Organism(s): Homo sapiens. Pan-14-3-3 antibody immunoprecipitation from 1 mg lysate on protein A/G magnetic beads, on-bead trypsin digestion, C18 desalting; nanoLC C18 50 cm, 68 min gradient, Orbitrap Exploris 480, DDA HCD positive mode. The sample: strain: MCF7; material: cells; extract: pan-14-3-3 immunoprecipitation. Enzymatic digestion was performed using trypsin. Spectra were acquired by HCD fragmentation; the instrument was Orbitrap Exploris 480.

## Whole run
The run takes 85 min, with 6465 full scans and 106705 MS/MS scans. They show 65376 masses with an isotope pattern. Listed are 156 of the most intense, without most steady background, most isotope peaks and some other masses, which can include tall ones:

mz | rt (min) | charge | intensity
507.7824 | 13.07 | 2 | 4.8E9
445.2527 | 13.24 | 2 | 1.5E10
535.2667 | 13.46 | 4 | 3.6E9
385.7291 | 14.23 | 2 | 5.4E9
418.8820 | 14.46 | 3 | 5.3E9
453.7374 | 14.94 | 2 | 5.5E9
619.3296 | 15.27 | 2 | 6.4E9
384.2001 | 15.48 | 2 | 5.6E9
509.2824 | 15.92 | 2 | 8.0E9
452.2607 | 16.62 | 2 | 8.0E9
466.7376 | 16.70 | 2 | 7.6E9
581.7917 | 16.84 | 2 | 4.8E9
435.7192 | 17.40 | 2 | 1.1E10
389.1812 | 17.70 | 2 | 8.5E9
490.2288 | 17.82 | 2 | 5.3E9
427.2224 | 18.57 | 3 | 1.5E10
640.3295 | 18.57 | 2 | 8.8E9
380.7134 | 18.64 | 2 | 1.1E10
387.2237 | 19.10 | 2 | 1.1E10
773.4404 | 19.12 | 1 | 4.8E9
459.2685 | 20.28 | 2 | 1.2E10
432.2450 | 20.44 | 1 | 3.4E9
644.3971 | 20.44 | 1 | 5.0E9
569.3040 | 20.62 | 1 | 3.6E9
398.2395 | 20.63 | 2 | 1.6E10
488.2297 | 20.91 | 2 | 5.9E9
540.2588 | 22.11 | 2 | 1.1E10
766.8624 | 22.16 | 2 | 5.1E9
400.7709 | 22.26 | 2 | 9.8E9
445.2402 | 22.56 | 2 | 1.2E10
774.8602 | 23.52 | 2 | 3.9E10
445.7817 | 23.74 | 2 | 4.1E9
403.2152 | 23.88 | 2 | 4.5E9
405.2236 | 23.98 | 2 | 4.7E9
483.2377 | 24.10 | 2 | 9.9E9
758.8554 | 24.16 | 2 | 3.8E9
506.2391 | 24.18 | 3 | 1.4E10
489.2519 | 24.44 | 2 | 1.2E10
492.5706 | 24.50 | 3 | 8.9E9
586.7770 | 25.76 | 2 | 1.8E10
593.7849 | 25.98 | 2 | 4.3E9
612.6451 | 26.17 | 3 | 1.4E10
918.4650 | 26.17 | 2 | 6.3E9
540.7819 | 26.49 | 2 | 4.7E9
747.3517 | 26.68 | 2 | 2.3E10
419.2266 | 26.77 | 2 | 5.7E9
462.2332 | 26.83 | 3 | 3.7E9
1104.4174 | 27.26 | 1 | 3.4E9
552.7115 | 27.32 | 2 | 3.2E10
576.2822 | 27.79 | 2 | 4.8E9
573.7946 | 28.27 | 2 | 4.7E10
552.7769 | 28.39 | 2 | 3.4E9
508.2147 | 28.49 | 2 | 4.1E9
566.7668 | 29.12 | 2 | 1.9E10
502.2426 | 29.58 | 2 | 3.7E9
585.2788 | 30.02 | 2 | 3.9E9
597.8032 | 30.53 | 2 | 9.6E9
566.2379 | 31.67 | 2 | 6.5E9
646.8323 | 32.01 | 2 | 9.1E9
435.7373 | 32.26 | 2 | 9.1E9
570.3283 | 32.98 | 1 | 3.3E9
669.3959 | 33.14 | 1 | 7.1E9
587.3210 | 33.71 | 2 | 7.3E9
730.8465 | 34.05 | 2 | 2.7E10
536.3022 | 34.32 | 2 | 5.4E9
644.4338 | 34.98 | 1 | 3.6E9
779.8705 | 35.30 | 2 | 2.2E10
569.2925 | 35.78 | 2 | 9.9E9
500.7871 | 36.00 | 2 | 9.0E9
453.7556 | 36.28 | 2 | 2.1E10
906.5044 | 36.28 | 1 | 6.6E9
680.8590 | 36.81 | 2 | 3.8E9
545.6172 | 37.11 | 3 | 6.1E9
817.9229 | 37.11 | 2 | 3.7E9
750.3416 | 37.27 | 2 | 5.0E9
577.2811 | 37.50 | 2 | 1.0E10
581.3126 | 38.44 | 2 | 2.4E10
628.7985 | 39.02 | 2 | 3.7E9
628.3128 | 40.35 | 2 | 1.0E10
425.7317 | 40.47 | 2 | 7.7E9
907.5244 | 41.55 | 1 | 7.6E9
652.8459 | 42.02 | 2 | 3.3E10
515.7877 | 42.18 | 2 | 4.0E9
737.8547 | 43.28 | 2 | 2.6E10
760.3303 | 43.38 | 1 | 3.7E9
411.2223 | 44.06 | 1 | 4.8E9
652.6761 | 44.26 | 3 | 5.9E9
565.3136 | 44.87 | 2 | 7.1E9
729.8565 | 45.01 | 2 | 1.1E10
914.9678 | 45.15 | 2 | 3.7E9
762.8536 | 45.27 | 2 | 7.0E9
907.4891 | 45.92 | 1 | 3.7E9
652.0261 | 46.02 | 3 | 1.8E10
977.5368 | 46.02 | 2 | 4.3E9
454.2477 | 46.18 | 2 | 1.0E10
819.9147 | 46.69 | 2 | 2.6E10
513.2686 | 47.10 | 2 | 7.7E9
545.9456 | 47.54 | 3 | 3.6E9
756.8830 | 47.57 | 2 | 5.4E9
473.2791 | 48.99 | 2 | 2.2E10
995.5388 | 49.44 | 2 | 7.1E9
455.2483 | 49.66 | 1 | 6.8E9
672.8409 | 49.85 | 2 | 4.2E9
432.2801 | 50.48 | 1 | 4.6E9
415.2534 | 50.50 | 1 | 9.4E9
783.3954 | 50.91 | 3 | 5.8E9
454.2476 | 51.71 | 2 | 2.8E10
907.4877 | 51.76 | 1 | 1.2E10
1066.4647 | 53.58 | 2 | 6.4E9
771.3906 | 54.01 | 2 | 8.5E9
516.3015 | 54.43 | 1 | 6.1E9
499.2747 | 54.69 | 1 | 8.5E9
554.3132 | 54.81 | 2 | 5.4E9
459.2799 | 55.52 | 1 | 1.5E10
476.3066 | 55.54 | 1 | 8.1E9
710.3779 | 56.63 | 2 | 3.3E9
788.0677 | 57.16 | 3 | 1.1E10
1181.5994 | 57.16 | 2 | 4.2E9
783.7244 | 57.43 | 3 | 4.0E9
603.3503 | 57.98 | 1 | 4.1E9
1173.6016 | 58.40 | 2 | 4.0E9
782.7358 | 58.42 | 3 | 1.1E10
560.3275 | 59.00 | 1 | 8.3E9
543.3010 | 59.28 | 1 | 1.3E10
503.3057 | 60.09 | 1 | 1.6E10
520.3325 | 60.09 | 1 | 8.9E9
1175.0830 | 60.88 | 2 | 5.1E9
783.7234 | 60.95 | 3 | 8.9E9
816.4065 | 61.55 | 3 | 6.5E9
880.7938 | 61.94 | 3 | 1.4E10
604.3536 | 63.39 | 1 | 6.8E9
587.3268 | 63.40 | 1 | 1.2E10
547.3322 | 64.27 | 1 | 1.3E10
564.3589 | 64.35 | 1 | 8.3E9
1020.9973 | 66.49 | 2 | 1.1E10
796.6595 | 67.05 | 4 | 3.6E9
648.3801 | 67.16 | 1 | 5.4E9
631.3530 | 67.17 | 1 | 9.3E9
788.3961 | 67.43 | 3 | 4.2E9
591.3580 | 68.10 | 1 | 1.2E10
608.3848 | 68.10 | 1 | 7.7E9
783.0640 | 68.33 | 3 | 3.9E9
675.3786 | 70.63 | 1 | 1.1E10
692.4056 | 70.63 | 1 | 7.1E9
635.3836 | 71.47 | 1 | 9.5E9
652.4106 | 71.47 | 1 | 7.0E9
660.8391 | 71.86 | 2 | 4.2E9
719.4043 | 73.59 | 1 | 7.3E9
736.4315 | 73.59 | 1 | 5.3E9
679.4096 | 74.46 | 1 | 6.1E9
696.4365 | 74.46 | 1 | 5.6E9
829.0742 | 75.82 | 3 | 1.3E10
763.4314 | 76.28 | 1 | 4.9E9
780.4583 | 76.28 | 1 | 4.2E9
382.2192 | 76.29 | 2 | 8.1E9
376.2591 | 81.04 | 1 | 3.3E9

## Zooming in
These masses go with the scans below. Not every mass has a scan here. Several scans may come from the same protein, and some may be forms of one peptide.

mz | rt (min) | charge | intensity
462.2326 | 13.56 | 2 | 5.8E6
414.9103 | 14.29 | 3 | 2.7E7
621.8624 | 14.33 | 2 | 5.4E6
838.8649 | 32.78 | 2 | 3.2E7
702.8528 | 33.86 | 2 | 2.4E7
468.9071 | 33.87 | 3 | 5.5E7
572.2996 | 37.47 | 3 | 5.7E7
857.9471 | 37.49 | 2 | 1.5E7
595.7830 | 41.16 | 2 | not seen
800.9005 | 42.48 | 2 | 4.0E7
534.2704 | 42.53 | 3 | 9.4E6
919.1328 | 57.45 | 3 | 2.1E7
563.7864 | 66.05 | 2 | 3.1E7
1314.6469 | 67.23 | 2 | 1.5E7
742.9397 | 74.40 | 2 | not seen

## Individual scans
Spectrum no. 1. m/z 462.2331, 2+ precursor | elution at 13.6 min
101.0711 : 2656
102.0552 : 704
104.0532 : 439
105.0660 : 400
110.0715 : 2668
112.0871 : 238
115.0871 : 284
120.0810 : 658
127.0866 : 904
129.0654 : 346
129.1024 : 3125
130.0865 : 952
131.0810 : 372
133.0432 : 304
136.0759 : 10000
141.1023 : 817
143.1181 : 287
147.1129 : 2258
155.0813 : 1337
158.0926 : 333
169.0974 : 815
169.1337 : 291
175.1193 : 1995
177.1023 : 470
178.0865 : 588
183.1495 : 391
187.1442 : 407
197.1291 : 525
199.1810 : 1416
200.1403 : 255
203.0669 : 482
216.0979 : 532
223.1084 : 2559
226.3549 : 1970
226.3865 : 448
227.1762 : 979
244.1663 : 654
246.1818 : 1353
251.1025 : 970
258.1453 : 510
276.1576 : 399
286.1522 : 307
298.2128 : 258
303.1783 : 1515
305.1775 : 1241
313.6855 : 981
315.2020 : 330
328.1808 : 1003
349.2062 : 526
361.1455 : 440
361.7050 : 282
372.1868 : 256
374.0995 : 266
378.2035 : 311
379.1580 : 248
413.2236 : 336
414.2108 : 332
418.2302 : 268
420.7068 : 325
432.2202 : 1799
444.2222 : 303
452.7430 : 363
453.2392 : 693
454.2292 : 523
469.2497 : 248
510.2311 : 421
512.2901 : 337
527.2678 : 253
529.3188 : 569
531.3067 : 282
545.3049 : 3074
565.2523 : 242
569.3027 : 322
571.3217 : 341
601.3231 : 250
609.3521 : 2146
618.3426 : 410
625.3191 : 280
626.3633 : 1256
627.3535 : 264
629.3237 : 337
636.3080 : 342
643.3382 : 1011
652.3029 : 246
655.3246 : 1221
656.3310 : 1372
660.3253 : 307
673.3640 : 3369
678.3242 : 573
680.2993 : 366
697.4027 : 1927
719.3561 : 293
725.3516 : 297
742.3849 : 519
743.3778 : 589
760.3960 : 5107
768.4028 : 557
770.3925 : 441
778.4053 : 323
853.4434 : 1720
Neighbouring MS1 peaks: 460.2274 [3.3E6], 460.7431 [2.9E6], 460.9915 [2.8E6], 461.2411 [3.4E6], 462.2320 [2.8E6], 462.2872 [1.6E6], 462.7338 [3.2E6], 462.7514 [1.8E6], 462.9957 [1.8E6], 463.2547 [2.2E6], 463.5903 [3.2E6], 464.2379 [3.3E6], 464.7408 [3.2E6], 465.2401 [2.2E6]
Candidate: YSQLEQR - 99%
Protein: Unconventional myosin-Vb (MYO5B, Q9ULV0)
What each peak is: 175.1193 (y1) | 303.1783 (y2) | 432.2202 (y3) | 545.3049 (y4) | 673.3640 (y5) | 760.3960 (y6) | 251.1025 (b2) | 379.1580 (b3) | 158.0926 (y1-NH3) | 286.1522 (y2-NH3) | 414.2108 (y3-H2O) | 656.3310 (y5-NH3) | 328.1808 (y5-H2O++) | 742.3849 (y6-H2O) | 372.1868 (y6-NH3++) | 223.1084 (a2) | 101.0711 (imm Q) | 102.0552 (imm E) | 112.0871 (imm R-NH3) | 136.0759 (imm Y)

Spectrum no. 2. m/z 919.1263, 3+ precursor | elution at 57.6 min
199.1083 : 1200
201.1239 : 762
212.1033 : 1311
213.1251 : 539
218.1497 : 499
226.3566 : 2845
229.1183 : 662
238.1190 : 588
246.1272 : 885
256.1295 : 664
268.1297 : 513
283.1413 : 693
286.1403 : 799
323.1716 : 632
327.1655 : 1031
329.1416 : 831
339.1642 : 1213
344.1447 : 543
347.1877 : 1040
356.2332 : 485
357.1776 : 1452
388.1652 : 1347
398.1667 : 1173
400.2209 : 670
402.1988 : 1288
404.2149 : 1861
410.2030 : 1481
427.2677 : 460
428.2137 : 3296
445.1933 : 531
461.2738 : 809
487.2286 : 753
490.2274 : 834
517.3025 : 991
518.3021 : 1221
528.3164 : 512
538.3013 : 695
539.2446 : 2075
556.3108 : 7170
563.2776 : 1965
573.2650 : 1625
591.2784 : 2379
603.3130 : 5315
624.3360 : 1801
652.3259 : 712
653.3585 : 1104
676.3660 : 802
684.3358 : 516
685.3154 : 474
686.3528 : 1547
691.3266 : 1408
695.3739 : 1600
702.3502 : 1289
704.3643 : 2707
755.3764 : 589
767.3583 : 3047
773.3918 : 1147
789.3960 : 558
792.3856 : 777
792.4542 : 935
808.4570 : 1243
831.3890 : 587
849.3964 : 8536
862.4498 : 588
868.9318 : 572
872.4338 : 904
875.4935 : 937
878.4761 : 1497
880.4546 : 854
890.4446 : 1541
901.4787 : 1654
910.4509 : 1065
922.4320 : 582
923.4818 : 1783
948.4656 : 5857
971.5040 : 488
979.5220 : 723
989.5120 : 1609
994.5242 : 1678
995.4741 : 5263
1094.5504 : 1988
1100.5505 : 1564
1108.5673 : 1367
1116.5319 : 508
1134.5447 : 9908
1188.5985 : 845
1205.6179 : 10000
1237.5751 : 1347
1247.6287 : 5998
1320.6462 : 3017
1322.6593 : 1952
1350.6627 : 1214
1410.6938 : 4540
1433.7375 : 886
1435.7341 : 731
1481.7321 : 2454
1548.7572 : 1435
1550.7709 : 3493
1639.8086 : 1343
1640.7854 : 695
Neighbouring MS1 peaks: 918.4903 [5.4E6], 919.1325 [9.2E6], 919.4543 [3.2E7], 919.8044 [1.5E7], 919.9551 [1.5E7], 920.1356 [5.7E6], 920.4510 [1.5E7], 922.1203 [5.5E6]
Candidate: KVQAEPPQTDIDLDPNADLAYNSLK - 90%
Protein: Unconventional myosin-Vb (MYO5B, Q9ULV0)
What each peak is: 461.2738 (y4) | 624.3360 (y5) | 695.3739 (y6) | 808.4570 (y7) | 923.4818 (y8) | 994.5242 (y9) | 1108.5673 (y10) | 1205.6179 (y11) | 603.3130 (y11++) | 1320.6462 (y12) | 1433.7375 (y13) | 1548.7572 (y14) | 1100.5505 (y20++) | 356.2332 (b3) | 427.2677 (b4) | 556.3108 (b5) | 653.3585 (b6) | 878.4761 (b8) | 979.5220 (b9) | 1094.5504 (b10) | 1322.6593 (b12) | 1435.7341 (b13) | 1550.7709 (b14) | 1188.5985 (y11-NH3) | 538.3013 (b5-H2O) | 872.4338 (b16-H2O++) | 528.3164 (a5) | 283.1413 (int(PNA)) | 323.1716 (int(PPQ)) | 327.1655 (int(PQT)) | 344.1447 (int(DID)) | 398.1667 (int(DPNA)) | 445.1933 (int(TDID)) | 539.2446 (int(PPQTD))
Probably mixed in: TPSAAYLWVGTGASEAEK, 2+, precursor 919.45. Ions: 199.1083 (b2) | 286.1403 (b3) | 357.1776 (b4) | 428.2137 (b5) | 591.2784 (b6) | 691.3266 (y7) | 704.3643 (b7) | 849.3964 (y9) | 890.4446 (b8) | 948.4656 (y10) | 989.5120 (b9) | 1134.5447 (y11) | 1247.6287 (y12) | 1410.6938 (y13) | 1481.7321 (y14) | 1639.8086 (y16)

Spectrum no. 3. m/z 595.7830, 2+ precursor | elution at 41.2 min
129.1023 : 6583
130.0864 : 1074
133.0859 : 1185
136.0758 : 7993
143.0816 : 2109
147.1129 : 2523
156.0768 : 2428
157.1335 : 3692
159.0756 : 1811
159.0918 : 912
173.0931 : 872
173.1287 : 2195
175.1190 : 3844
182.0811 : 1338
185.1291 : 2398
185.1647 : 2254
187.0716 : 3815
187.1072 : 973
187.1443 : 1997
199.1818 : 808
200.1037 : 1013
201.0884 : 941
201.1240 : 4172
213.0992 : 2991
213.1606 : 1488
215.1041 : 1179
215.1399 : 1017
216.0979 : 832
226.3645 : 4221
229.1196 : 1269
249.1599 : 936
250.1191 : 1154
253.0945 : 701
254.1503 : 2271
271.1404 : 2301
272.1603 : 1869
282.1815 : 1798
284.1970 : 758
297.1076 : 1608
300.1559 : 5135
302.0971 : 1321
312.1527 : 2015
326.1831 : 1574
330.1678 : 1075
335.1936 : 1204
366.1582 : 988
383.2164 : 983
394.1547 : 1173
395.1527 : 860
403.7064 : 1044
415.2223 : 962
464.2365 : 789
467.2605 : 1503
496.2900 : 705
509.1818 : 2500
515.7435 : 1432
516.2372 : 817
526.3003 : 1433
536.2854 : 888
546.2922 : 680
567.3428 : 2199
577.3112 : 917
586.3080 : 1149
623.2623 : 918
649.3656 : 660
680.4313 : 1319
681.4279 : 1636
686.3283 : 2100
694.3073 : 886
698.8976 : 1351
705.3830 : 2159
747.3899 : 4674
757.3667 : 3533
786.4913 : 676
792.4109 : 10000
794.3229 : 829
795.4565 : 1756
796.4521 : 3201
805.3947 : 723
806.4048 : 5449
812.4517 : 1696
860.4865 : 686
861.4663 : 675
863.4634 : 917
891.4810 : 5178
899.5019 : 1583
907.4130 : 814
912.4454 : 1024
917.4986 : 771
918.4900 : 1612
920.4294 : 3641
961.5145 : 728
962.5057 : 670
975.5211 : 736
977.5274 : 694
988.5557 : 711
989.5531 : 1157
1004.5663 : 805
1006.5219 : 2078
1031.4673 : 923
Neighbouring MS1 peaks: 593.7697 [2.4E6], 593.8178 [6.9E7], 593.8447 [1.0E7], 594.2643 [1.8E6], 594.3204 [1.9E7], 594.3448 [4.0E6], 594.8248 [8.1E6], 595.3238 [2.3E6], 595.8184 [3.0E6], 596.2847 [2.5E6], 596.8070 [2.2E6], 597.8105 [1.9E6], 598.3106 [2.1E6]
Candidate: AAQYAC(+57.02)SLLGH - 99%
Protein: Peroxisomal membrane protein 11B (PEX11B, O96011)
What each peak is: 156.0768 (y1) | 213.0992 (y2) | 326.1831 (y3) | 526.3003 (y5) | 686.3283 (y6) | 757.3667 (y7) | 920.4294 (y8) | 143.0816 (b2) | 271.1404 (b3) | 1031.4673 (y9-NH3) | 515.7435 (y9-H2O++) | 516.2372 (y9-NH3++) | 136.0758 (imm Y)

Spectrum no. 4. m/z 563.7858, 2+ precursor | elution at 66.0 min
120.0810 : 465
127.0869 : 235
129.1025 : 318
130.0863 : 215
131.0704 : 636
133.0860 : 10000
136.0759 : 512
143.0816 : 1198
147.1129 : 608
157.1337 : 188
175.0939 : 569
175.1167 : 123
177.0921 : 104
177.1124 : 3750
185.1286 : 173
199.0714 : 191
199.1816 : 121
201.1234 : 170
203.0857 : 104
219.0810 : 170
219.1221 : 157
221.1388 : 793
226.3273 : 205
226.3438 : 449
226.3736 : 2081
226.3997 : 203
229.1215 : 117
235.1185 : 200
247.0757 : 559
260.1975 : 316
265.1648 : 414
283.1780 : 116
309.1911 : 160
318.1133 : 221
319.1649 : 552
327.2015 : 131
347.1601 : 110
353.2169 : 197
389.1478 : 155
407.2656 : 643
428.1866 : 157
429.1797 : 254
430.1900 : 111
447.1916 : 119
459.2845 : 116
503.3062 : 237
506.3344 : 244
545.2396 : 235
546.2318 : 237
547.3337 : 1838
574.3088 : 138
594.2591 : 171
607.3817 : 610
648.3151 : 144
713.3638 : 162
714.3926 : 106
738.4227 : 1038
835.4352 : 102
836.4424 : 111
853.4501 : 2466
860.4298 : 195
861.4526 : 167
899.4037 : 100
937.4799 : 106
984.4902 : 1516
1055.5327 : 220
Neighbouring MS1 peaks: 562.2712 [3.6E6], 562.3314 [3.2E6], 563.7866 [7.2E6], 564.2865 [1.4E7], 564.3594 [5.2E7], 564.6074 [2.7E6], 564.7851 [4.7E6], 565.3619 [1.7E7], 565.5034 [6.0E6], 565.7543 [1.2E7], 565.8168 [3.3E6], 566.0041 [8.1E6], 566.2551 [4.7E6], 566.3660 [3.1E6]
Candidate: AAMDMTVFLK - 99%
Protein: Unconventional myosin-Vb (MYO5B, Q9ULV0)
What each peak is: 147.1129 (y1) | 260.1975 (y2) | 407.2656 (y3) | 506.3344 (y4) | 607.3817 (y5) | 738.4227 (y6) | 853.4501 (y7) | 984.4902 (y8) | 1055.5327 (y9) | 143.0816 (b2) | 389.1478 (b4) | 129.1025 (y1-H2O) | 130.0863 (y1-NH3) | 835.4352 (y7-H2O) | 318.1133 (int(AMD)) | 447.1916 (int(DMTV)) | 120.0810 (imm F)

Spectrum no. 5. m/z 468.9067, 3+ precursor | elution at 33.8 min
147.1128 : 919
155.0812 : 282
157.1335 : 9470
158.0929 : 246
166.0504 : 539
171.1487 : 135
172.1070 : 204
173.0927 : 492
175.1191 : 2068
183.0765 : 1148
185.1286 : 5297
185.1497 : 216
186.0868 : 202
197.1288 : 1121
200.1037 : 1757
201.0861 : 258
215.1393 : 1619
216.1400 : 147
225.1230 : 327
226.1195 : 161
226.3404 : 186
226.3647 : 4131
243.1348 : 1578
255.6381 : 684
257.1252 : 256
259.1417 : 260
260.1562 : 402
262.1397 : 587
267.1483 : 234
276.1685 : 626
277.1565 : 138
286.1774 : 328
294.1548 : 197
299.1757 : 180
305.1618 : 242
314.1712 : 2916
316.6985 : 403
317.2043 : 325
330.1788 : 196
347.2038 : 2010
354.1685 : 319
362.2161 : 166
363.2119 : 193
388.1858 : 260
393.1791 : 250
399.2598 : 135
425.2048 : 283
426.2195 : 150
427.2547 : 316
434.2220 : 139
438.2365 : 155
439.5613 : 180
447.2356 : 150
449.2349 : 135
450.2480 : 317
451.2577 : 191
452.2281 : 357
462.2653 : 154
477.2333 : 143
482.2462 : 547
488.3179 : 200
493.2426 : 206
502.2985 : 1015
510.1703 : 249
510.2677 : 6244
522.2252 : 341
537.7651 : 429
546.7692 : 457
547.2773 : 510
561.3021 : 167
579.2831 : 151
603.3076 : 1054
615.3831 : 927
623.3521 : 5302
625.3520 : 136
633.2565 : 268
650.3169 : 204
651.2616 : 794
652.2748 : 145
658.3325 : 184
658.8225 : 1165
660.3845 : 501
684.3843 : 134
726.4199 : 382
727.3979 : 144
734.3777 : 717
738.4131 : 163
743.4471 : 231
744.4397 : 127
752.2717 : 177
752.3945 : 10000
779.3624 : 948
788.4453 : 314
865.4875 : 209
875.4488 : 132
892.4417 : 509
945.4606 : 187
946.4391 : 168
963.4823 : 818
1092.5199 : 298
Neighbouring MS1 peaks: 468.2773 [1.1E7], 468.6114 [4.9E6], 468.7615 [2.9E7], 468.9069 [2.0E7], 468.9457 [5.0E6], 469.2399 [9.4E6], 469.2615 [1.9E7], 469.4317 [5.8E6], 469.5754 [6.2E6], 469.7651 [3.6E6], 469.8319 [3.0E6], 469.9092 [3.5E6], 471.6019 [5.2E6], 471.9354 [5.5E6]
Candidate: AQLEALKEEMDK - 99%
Protein: Unconventional myosin-Vb (MYO5B, Q9ULV0)
What each peak is: 147.1128 (y1) | 262.1397 (y2) | 393.1791 (y3) | 522.2252 (y4) | 651.2616 (y5) | 779.3624 (y6) | 892.4417 (y7) | 963.4823 (y8) | 482.2462 (y8++) | 1092.5199 (y9) | 546.7692 (y9++) | 603.3076 (y10++) | 200.1037 (b2) | 633.2565 (y5-H2O) | 945.4606 (y8-H2O) | 946.4391 (y8-NH3) | 537.7651 (y9-H2O++) | 658.3325 (y11-H2O++) | 658.8225 (y11-NH3++) | 183.0765 (b2-NH3) | 425.2048 (b4-NH3) | 865.4875 (b8-H2O) | 172.1070 (a2)
Probably mixed in: VGHVGPLQIGQAVK, 3+, precursor 468.28. Ions: 294.1548 (b3) | 450.2480 (b5) | 502.2985 (y5) | 615.3831 (y6) | 660.3845 (b7) | 788.4453 (b8)

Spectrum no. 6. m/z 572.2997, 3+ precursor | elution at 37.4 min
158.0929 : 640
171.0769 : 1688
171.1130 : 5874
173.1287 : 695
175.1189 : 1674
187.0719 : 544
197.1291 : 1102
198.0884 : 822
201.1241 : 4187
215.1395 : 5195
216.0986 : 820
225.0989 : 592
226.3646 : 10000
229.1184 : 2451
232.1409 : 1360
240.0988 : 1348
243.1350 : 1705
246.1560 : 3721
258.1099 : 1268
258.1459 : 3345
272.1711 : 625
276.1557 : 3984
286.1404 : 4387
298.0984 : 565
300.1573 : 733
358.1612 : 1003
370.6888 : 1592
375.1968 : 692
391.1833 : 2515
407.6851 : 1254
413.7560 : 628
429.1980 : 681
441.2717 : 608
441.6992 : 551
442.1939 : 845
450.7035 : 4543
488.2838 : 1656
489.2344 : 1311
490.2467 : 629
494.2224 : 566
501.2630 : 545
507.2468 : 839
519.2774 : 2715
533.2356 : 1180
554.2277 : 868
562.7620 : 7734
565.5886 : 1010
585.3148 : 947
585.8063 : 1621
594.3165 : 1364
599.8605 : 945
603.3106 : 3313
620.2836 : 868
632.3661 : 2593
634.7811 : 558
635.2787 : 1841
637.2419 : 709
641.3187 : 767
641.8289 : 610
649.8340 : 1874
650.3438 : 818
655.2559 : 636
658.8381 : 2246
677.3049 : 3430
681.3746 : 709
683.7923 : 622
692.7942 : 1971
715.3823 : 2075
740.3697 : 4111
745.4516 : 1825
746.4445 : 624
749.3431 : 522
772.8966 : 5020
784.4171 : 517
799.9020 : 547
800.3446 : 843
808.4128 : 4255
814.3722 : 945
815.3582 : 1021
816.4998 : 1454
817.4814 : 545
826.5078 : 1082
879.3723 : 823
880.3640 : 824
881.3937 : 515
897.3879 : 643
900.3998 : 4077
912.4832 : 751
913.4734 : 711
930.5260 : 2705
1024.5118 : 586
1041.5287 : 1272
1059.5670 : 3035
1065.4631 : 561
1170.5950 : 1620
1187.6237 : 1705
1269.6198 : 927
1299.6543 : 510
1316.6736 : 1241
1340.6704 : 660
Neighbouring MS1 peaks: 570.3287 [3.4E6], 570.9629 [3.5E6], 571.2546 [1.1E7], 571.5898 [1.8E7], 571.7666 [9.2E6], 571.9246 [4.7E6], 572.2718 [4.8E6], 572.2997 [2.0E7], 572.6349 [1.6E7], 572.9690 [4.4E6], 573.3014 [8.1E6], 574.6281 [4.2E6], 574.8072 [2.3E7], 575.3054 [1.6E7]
Candidate: VADLEQENALLKDEK - 99%
Protein: Unconventional myosin-Vb (MYO5B, Q9ULV0)
What each peak is: 276.1557 (y2) | 391.1833 (y3) | 519.2774 (y4) | 632.3661 (y5) | 745.4516 (y6) | 930.5260 (y8) | 1059.5670 (y9) | 1187.6237 (y10) | 594.3165 (y10++) | 1316.6736 (y11) | 658.8381 (y11++) | 715.3823 (y12++) | 772.8966 (y13++) | 808.4128 (y14++) | 171.1130 (b2) | 286.1404 (b3) | 501.2630 (y4-H2O) | 1170.5950 (y10-NH3) | 585.3148 (y10-H2O++) | 585.8063 (y10-NH3++) | 1299.6543 (y11-NH3) | 649.8340 (y11-H2O++) | 799.9020 (y14-NH3++) | 881.3937 (b8-H2O) | 258.1459 (a3) | 300.1573 (int(ADL)) | 358.1612 (int(DLE)) | 429.1980 (int(ADLE))

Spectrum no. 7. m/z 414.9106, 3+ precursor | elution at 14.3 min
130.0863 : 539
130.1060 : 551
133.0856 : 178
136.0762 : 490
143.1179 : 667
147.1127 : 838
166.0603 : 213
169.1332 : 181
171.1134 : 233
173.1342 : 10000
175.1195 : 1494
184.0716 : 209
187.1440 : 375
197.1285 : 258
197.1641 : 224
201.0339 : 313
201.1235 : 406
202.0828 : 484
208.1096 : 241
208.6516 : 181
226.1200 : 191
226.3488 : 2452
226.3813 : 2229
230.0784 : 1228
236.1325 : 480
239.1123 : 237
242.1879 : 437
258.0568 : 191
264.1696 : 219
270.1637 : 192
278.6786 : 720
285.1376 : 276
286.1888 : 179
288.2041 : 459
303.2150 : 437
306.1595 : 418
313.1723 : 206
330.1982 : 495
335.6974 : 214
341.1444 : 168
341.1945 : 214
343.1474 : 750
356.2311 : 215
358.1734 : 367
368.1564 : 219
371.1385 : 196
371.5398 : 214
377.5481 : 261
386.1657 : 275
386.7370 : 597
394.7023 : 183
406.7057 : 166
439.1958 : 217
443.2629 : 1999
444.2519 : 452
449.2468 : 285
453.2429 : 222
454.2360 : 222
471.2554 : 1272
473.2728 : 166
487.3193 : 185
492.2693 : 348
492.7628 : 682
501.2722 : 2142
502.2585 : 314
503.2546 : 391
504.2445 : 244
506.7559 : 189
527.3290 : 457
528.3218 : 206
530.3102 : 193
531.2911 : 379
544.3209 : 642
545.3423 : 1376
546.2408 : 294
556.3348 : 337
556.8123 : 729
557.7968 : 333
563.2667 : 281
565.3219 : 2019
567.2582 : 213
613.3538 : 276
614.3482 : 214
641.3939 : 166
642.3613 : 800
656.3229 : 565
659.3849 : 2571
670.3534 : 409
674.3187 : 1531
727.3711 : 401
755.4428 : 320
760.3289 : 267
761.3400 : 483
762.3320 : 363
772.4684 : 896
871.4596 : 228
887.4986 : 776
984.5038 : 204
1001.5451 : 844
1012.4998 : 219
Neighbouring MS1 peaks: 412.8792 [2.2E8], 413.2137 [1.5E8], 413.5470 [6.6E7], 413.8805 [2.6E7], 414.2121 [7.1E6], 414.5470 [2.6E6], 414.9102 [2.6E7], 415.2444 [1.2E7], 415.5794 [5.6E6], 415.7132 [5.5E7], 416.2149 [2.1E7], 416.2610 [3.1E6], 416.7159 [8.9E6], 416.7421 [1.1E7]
Candidate: LKNDLNELRK - 99%
Protein: Unconventional myosin-Vb (MYO5B, Q9ULV0)
What each peak is: 147.1127 (y1) | 303.2150 (y2) | 208.6516 (y3++) | 545.3423 (y4) | 659.3849 (y5) | 330.1982 (y5++) | 772.4684 (y6) | 386.7370 (y6++) | 887.4986 (y7) | 444.2519 (y7++) | 1001.5451 (y8) | 501.2722 (y8++) | 565.3219 (y9++) | 242.1879 (b2) | 356.2311 (b3) | 471.2554 (b4) | 236.1325 (b4++) | 130.0863 (y1-NH3) | 286.1888 (y2-NH3) | 527.3290 (y4-H2O) | 528.3218 (y4-NH3) | 264.1696 (y4-H2O++) | 642.3613 (y5-NH3) | 755.4428 (y6-NH3) | 984.5038 (y8-NH3) | 492.2693 (y8-H2O++) | 492.7628 (y8-NH3++) | 556.8123 (y9-NH3++) | 453.2429 (b4-H2O) | 454.2360 (b4-NH3) | 443.2629 (a4) | 358.1734 (int(KND))

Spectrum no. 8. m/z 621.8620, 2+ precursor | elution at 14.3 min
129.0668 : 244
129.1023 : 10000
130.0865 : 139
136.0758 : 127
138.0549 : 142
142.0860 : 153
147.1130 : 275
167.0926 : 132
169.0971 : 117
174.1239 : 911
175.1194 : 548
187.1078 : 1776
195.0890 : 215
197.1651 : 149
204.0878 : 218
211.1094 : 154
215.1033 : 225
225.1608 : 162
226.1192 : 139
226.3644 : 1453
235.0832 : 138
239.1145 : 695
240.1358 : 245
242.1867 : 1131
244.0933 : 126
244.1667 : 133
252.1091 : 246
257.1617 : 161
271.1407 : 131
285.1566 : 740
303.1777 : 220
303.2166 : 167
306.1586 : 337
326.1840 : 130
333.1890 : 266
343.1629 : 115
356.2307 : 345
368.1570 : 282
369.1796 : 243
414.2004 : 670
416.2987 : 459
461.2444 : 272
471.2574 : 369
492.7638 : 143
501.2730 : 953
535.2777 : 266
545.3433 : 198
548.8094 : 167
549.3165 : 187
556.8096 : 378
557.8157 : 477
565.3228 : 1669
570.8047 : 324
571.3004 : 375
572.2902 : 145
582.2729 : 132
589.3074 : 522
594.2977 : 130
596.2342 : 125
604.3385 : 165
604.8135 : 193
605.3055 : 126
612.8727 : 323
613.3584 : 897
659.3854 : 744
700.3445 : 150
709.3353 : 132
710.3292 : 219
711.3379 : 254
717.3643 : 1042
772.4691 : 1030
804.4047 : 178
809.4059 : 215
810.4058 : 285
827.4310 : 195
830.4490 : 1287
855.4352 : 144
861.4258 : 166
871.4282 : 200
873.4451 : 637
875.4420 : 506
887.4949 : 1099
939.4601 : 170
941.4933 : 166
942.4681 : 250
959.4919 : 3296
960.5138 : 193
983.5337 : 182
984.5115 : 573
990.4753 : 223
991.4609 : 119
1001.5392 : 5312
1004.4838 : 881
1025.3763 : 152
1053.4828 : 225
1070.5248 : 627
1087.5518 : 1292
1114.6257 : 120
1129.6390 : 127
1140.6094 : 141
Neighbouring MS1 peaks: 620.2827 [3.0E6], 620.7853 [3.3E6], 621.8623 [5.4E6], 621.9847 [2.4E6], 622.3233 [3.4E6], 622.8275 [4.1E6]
Same neutral mass as scan 7, in a different charge state and at about the same time. Shared peaks include that scan's y2, y4, y5, y6, y7, y8, y8++ and y9++.
Candidate: LKNDLNELRK - 99%
Protein: Unconventional myosin-Vb (MYO5B, Q9ULV0)
What each peak is: 147.1130 (y1) | 303.2166 (y2) | 416.2987 (y3) | 545.3433 (y4) | 659.3854 (y5) | 772.4691 (y6) | 887.4949 (y7) | 1001.5392 (y8) | 501.2730 (y8++) | 1129.6390 (y9) | 565.3228 (y9++) | 242.1867 (b2) | 356.2307 (b3) | 471.2574 (b4) | 827.4310 (b7) | 548.8094 (b9++) | 129.1023 (y1-H2O) | 130.0865 (y1-NH3) | 983.5337 (y8-H2O) | 984.5115 (y8-NH3) | 492.7638 (y8-NH3++) | 556.8096 (y9-NH3++) | 225.1608 (b2-NH3) | 810.4058 (b7-NH3) | 343.1629 (int(NDL))

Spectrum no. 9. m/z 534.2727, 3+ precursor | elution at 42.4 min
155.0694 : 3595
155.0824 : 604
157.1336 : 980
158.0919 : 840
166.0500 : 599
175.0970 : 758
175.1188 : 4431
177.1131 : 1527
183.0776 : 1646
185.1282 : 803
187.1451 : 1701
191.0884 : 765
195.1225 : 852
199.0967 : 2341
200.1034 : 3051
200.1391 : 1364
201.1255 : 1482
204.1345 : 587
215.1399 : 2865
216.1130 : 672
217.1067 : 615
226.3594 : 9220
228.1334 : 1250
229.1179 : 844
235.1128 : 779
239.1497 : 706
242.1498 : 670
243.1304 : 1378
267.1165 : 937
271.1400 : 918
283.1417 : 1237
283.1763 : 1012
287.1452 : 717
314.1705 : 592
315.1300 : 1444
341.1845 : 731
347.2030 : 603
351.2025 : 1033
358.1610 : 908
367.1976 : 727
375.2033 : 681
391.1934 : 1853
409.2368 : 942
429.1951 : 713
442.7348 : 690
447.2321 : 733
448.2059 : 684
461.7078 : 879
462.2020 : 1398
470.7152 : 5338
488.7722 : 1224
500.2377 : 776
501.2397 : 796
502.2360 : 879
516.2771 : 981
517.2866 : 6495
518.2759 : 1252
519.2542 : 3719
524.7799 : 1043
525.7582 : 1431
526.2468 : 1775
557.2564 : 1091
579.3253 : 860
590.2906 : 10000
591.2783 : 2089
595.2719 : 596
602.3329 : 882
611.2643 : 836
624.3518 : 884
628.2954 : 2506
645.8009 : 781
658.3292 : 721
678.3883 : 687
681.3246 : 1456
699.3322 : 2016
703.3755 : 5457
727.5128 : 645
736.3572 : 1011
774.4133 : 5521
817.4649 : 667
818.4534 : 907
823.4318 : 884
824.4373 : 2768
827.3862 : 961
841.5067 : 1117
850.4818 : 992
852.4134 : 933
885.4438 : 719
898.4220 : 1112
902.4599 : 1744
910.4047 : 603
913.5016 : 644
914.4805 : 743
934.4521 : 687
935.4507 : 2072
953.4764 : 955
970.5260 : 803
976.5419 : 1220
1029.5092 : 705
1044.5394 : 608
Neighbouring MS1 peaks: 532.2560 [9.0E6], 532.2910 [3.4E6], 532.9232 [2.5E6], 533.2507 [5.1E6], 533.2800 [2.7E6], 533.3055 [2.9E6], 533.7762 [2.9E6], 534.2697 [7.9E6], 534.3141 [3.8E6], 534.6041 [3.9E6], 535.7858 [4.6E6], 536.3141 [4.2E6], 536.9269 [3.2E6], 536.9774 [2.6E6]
Candidate: AQDLEAAQALAQSER - 90%
Protein: Unconventional myosin-Vb (MYO5B, Q9ULV0)
What each peak is: 175.1188 (y1) | 391.1934 (y3) | 519.2542 (y4) | 590.2906 (y5) | 703.3755 (y6) | 774.4133 (y7) | 902.4599 (y8) | 1044.5394 (y10) | 200.1034 (b2) | 315.1300 (b3) | 557.2564 (b5) | 628.2954 (b6) | 699.3322 (b7) | 827.3862 (b8) | 898.4220 (b9) | 158.0919 (y1-NH3) | 501.2397 (y4-H2O) | 885.4438 (y8-NH3) | 442.7348 (y8-H2O++) | 183.0776 (b2-NH3) | 611.2643 (b6-NH3) | 681.3246 (b7-H2O) | 271.1400 (int(AAQ)) | 314.1705 (int(LEA)) | 358.1610 (int(DLE)) | 429.1951 (int(DLEA))

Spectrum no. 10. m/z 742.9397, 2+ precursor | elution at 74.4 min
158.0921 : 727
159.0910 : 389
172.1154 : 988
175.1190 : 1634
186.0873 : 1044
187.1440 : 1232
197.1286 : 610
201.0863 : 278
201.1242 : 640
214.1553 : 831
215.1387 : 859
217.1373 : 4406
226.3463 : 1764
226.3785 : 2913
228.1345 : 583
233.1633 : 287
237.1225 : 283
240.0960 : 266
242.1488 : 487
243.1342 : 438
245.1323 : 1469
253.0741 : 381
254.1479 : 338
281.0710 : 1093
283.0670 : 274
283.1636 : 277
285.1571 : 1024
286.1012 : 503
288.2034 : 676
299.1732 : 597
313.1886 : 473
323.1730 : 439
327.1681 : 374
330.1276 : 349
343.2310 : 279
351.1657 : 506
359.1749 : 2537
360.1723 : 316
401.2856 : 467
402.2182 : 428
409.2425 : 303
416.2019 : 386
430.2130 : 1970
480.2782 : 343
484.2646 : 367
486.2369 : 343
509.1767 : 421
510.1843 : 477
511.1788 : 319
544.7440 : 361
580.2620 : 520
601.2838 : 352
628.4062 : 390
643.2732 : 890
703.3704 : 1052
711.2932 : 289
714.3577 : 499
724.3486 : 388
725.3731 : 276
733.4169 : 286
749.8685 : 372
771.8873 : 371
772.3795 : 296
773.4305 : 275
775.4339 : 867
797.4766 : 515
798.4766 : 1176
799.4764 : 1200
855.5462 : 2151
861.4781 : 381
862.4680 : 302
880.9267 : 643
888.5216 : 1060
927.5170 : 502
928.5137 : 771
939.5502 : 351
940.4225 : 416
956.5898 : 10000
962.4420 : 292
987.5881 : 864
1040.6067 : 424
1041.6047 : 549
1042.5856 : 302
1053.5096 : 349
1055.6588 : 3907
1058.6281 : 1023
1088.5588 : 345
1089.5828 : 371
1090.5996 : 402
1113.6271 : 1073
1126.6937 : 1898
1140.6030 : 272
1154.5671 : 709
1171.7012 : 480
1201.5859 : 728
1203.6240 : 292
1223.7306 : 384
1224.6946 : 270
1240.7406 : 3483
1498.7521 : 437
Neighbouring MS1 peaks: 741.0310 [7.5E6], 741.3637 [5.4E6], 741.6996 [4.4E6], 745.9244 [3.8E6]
Candidate: MINAVTLNNLLLR - 99%
Protein: Unconventional myosin-Vb (MYO5B, Q9ULV0)
What each peak is: 175.1190 (y1) | 288.2034 (y2) | 401.2856 (y3) | 855.5462 (y7) | 956.5898 (y8) | 1055.6588 (y9) | 1126.6937 (y10) | 1240.7406 (y11) | 245.1323 (b2) | 359.1749 (b3) | 430.2130 (b4) | 158.0921 (y1-NH3) | 217.1373 (a2) | 402.2182 (a4) | 186.0873 (int(NA)) | 187.1440 (int(TL-CO)) | 197.1286 (int(TL-H2O)) | 201.1242 (int(VT)) | 215.1387 (int(TL)) | 228.1345 (int(IN)) | 285.1571 (int(NAV)) | 299.1732 (int(INA))

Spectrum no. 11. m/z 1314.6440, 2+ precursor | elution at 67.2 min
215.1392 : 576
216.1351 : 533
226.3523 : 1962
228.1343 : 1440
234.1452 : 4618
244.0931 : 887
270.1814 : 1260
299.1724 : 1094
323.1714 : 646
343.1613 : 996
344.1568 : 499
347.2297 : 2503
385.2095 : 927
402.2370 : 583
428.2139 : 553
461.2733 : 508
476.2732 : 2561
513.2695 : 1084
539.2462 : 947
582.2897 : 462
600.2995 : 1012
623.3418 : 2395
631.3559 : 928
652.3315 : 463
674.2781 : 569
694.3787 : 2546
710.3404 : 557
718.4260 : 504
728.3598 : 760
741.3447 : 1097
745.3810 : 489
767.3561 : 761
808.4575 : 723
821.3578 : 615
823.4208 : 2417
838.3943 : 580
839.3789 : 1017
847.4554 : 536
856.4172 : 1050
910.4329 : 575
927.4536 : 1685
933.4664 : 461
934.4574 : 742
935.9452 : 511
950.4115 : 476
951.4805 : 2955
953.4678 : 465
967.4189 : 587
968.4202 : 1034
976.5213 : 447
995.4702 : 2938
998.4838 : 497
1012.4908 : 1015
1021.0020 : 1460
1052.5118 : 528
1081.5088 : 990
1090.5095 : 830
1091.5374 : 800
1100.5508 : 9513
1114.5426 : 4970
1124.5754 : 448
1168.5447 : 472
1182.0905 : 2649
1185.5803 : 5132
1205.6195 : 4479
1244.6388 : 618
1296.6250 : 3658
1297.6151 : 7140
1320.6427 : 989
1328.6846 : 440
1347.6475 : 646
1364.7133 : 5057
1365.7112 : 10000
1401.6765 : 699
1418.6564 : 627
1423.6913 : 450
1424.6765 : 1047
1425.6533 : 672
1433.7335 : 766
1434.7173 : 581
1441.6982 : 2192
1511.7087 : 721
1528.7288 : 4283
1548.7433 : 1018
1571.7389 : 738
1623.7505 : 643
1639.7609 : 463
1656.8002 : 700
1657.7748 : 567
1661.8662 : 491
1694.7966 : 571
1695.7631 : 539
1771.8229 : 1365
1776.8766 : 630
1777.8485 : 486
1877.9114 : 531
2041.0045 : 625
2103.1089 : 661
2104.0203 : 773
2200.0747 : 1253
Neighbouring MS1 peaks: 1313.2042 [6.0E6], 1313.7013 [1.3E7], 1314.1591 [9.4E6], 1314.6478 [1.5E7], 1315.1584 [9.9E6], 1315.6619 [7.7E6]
Candidate: VQAEPPQTDIDLDPNADLAYNSLK picked at isotope +1 - 85%
Protein: Unconventional myosin-Vb (MYO5B, Q9ULV0)
What each peak is: 347.2297 (y3) | 461.2733 (y4) | 808.4575 (y7) | 1205.6195 (y11) | 1320.6427 (y12) | 1433.7335 (y13) | 1548.7433 (y14) | 1661.8662 (y15) | 1776.8766 (y16) | 1877.9114 (y17) | 2200.0747 (y20) | 1100.5508 (y20++) | 228.1343 (b2) | 299.1724 (b3) | 428.2139 (b4) | 976.5213 (y9-H2O) | 1091.5374 (y10-NH3)

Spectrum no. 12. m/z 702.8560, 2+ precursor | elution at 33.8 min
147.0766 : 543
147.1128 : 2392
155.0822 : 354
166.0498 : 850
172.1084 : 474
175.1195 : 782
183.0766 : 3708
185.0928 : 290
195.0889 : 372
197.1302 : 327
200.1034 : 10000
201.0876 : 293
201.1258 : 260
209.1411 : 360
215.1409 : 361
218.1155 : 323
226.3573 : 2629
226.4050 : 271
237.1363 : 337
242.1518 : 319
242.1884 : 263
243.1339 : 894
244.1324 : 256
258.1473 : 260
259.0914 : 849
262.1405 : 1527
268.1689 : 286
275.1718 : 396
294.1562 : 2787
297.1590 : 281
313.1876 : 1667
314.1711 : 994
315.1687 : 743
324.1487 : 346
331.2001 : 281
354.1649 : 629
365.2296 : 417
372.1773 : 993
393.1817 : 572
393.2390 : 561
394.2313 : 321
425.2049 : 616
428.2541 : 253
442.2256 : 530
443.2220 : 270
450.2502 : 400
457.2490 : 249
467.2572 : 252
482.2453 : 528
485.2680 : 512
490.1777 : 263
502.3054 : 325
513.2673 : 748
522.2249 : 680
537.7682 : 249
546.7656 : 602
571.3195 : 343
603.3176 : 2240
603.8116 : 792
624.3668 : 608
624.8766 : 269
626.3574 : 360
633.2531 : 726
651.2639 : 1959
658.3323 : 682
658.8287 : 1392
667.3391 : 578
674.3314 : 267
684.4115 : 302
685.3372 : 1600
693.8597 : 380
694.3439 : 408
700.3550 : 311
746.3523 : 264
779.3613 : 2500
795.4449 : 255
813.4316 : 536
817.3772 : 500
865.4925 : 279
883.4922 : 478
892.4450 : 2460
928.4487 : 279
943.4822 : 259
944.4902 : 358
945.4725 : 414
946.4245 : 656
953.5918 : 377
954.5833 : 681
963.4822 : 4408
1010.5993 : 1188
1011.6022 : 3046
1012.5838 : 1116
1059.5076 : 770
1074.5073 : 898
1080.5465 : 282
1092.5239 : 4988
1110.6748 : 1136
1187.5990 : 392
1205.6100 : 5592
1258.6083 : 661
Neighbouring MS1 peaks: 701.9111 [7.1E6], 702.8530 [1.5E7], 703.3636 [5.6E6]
Same neutral mass as scan 5, at another charge and at about the same time. Shared peaks include scan 5's y4, y5, y6, y7, y8, y8++, y9 and y9++.
Candidate: AQLEALKEEMDK - 99%
Protein: Unconventional myosin-Vb (MYO5B, Q9ULV0)
What each peak is: 147.1128 (y1) | 262.1405 (y2) | 393.1817 (y3) | 522.2249 (y4) | 651.2639 (y5) | 779.3613 (y6) | 892.4450 (y7) | 963.4822 (y8) | 482.2453 (y8++) | 1092.5239 (y9) | 546.7656 (y9++) | 1205.6100 (y10) | 667.3391 (y11++) | 200.1034 (b2) | 313.1876 (b3) | 442.2256 (b4) | 513.2673 (b5) | 626.3574 (b6) | 883.4922 (b8) | 1258.6083 (b11) | 244.1324 (y2-H2O) | 633.2531 (y5-H2O) | 945.4725 (y8-H2O) | 1074.5073 (y9-H2O) | 537.7682 (y9-H2O++) | 1187.5990 (y10-H2O) | 658.3323 (y11-H2O++) | 658.8287 (y11-NH3++) | 183.0766 (b2-NH3) | 425.2049 (b4-NH3) | 172.1084 (a2) | 693.8597 (precursor-H2O++) | 694.3439 (precursor-NH3++) | 201.0876 (int(EA)) | 215.1409 (int(LE-CO)) | 242.1518 (int(QL)) | 242.1884 (int(LK)) | 243.1339 (int(LE)) | 258.1473 (int(KE)) | 259.0914 (int(EE)) | 314.1711 (int(LEA))

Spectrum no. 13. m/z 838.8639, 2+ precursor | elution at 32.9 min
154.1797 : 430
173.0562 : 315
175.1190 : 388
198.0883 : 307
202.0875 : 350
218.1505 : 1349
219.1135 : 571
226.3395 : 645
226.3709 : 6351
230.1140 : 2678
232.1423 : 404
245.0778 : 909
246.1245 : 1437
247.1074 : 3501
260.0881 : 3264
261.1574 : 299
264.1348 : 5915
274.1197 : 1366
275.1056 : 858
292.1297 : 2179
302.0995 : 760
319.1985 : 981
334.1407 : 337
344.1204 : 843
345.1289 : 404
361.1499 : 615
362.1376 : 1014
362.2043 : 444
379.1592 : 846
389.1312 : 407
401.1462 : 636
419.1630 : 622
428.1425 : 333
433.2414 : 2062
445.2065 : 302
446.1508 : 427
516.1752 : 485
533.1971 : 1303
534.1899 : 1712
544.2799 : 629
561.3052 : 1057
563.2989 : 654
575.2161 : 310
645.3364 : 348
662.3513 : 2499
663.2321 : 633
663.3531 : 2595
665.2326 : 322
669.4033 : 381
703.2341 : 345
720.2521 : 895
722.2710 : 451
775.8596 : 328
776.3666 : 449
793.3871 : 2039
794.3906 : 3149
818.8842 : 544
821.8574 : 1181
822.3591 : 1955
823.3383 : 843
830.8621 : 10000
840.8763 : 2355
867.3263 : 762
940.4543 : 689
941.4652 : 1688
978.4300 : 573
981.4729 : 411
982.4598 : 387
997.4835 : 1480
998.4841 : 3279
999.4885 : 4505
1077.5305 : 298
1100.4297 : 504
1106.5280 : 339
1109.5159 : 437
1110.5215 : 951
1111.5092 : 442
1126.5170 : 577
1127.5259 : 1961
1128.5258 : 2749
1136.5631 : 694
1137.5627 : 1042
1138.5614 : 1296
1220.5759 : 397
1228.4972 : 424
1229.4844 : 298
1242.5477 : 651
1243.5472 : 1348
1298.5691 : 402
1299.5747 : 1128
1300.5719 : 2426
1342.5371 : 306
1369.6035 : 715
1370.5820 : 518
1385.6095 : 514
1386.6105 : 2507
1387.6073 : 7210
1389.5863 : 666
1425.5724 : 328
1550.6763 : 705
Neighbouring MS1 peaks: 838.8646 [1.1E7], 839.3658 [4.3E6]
Candidate: QYSGDEGFMTQNTAK - 99%
Protein: Unconventional myosin-Vb (MYO5B, Q9ULV0)
What each peak is: 218.1505 (y2) | 319.1985 (y3) | 433.2414 (y4) | 561.3052 (y5) | 662.3513 (y6) | 793.3871 (y7) | 940.4543 (y8) | 997.4835 (y9) | 1126.5170 (y10) | 1298.5691 (y12) | 1385.6095 (y13) | 292.1297 (b2) | 379.1592 (b3) | 544.2799 (y5-NH3) | 776.3666 (y7-NH3) | 274.1197 (b2-H2O) | 275.1056 (b2-NH3) | 361.1499 (b3-H2O) | 362.1376 (b3-NH3) | 419.1630 (b4-NH3) | 533.1971 (b5-H2O) | 534.1899 (b5-NH3) | 663.2321 (b6-NH3) | 720.2521 (b7-NH3) | 867.3263 (b8-NH3) | 264.1348 (a2) | 260.0881 (int(SGD)) | 302.0995 (int(GDE)) | 334.1407 (int(EGF)) | 389.1312 (int(SGDE)) | 445.2065 (int(TQNT))

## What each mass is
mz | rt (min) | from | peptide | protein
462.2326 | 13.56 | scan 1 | YSQLEQR | MYO5B
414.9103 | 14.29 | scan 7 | LKNDLNELRK | MYO5B
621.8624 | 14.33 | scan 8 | LKNDLNELRK | MYO5B
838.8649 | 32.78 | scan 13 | QYSGDEGFMTQNTAK | MYO5B
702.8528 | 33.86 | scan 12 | AQLEALKEEMDK | MYO5B
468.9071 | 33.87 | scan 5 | AQLEALKEEMDK | MYO5B
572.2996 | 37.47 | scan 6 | VADLEQENALLKDEK | MYO5B
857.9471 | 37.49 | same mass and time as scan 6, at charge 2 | VADLEQENALLKDEK | MYO5B
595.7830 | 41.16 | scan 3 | AAQYAC(+57.02)SLLGH | PEX11B
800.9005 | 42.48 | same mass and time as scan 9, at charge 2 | AQDLEAAQALAQSER | MYO5B
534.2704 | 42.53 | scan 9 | AQDLEAAQALAQSER | MYO5B
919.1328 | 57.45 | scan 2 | KVQAEPPQTDIDLDPNADLAYNSLK | MYO5B
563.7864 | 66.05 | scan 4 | AAMDMTVFLK | MYO5B
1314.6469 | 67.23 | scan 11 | VQAEPPQTDIDLDPNADLAYNSLK picked at isotope +1 | MYO5B
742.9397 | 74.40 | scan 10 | MINAVTLNNLLLR | MYO5B

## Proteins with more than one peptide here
- Scans 1, 2, 4, 5, 6, 7, 8, 9, 10, 11, 12 and 13: 10 peptides of Unconventional myosin-Vb (MYO5B, Q9ULV0). These scans cover residues 1017-1031, 1074-1080, 1139-1148, 1177-1201, 1212-1221, 1363-1374, 1434-1448, 1562-1576 and 1688-1700 of its 1848 residues.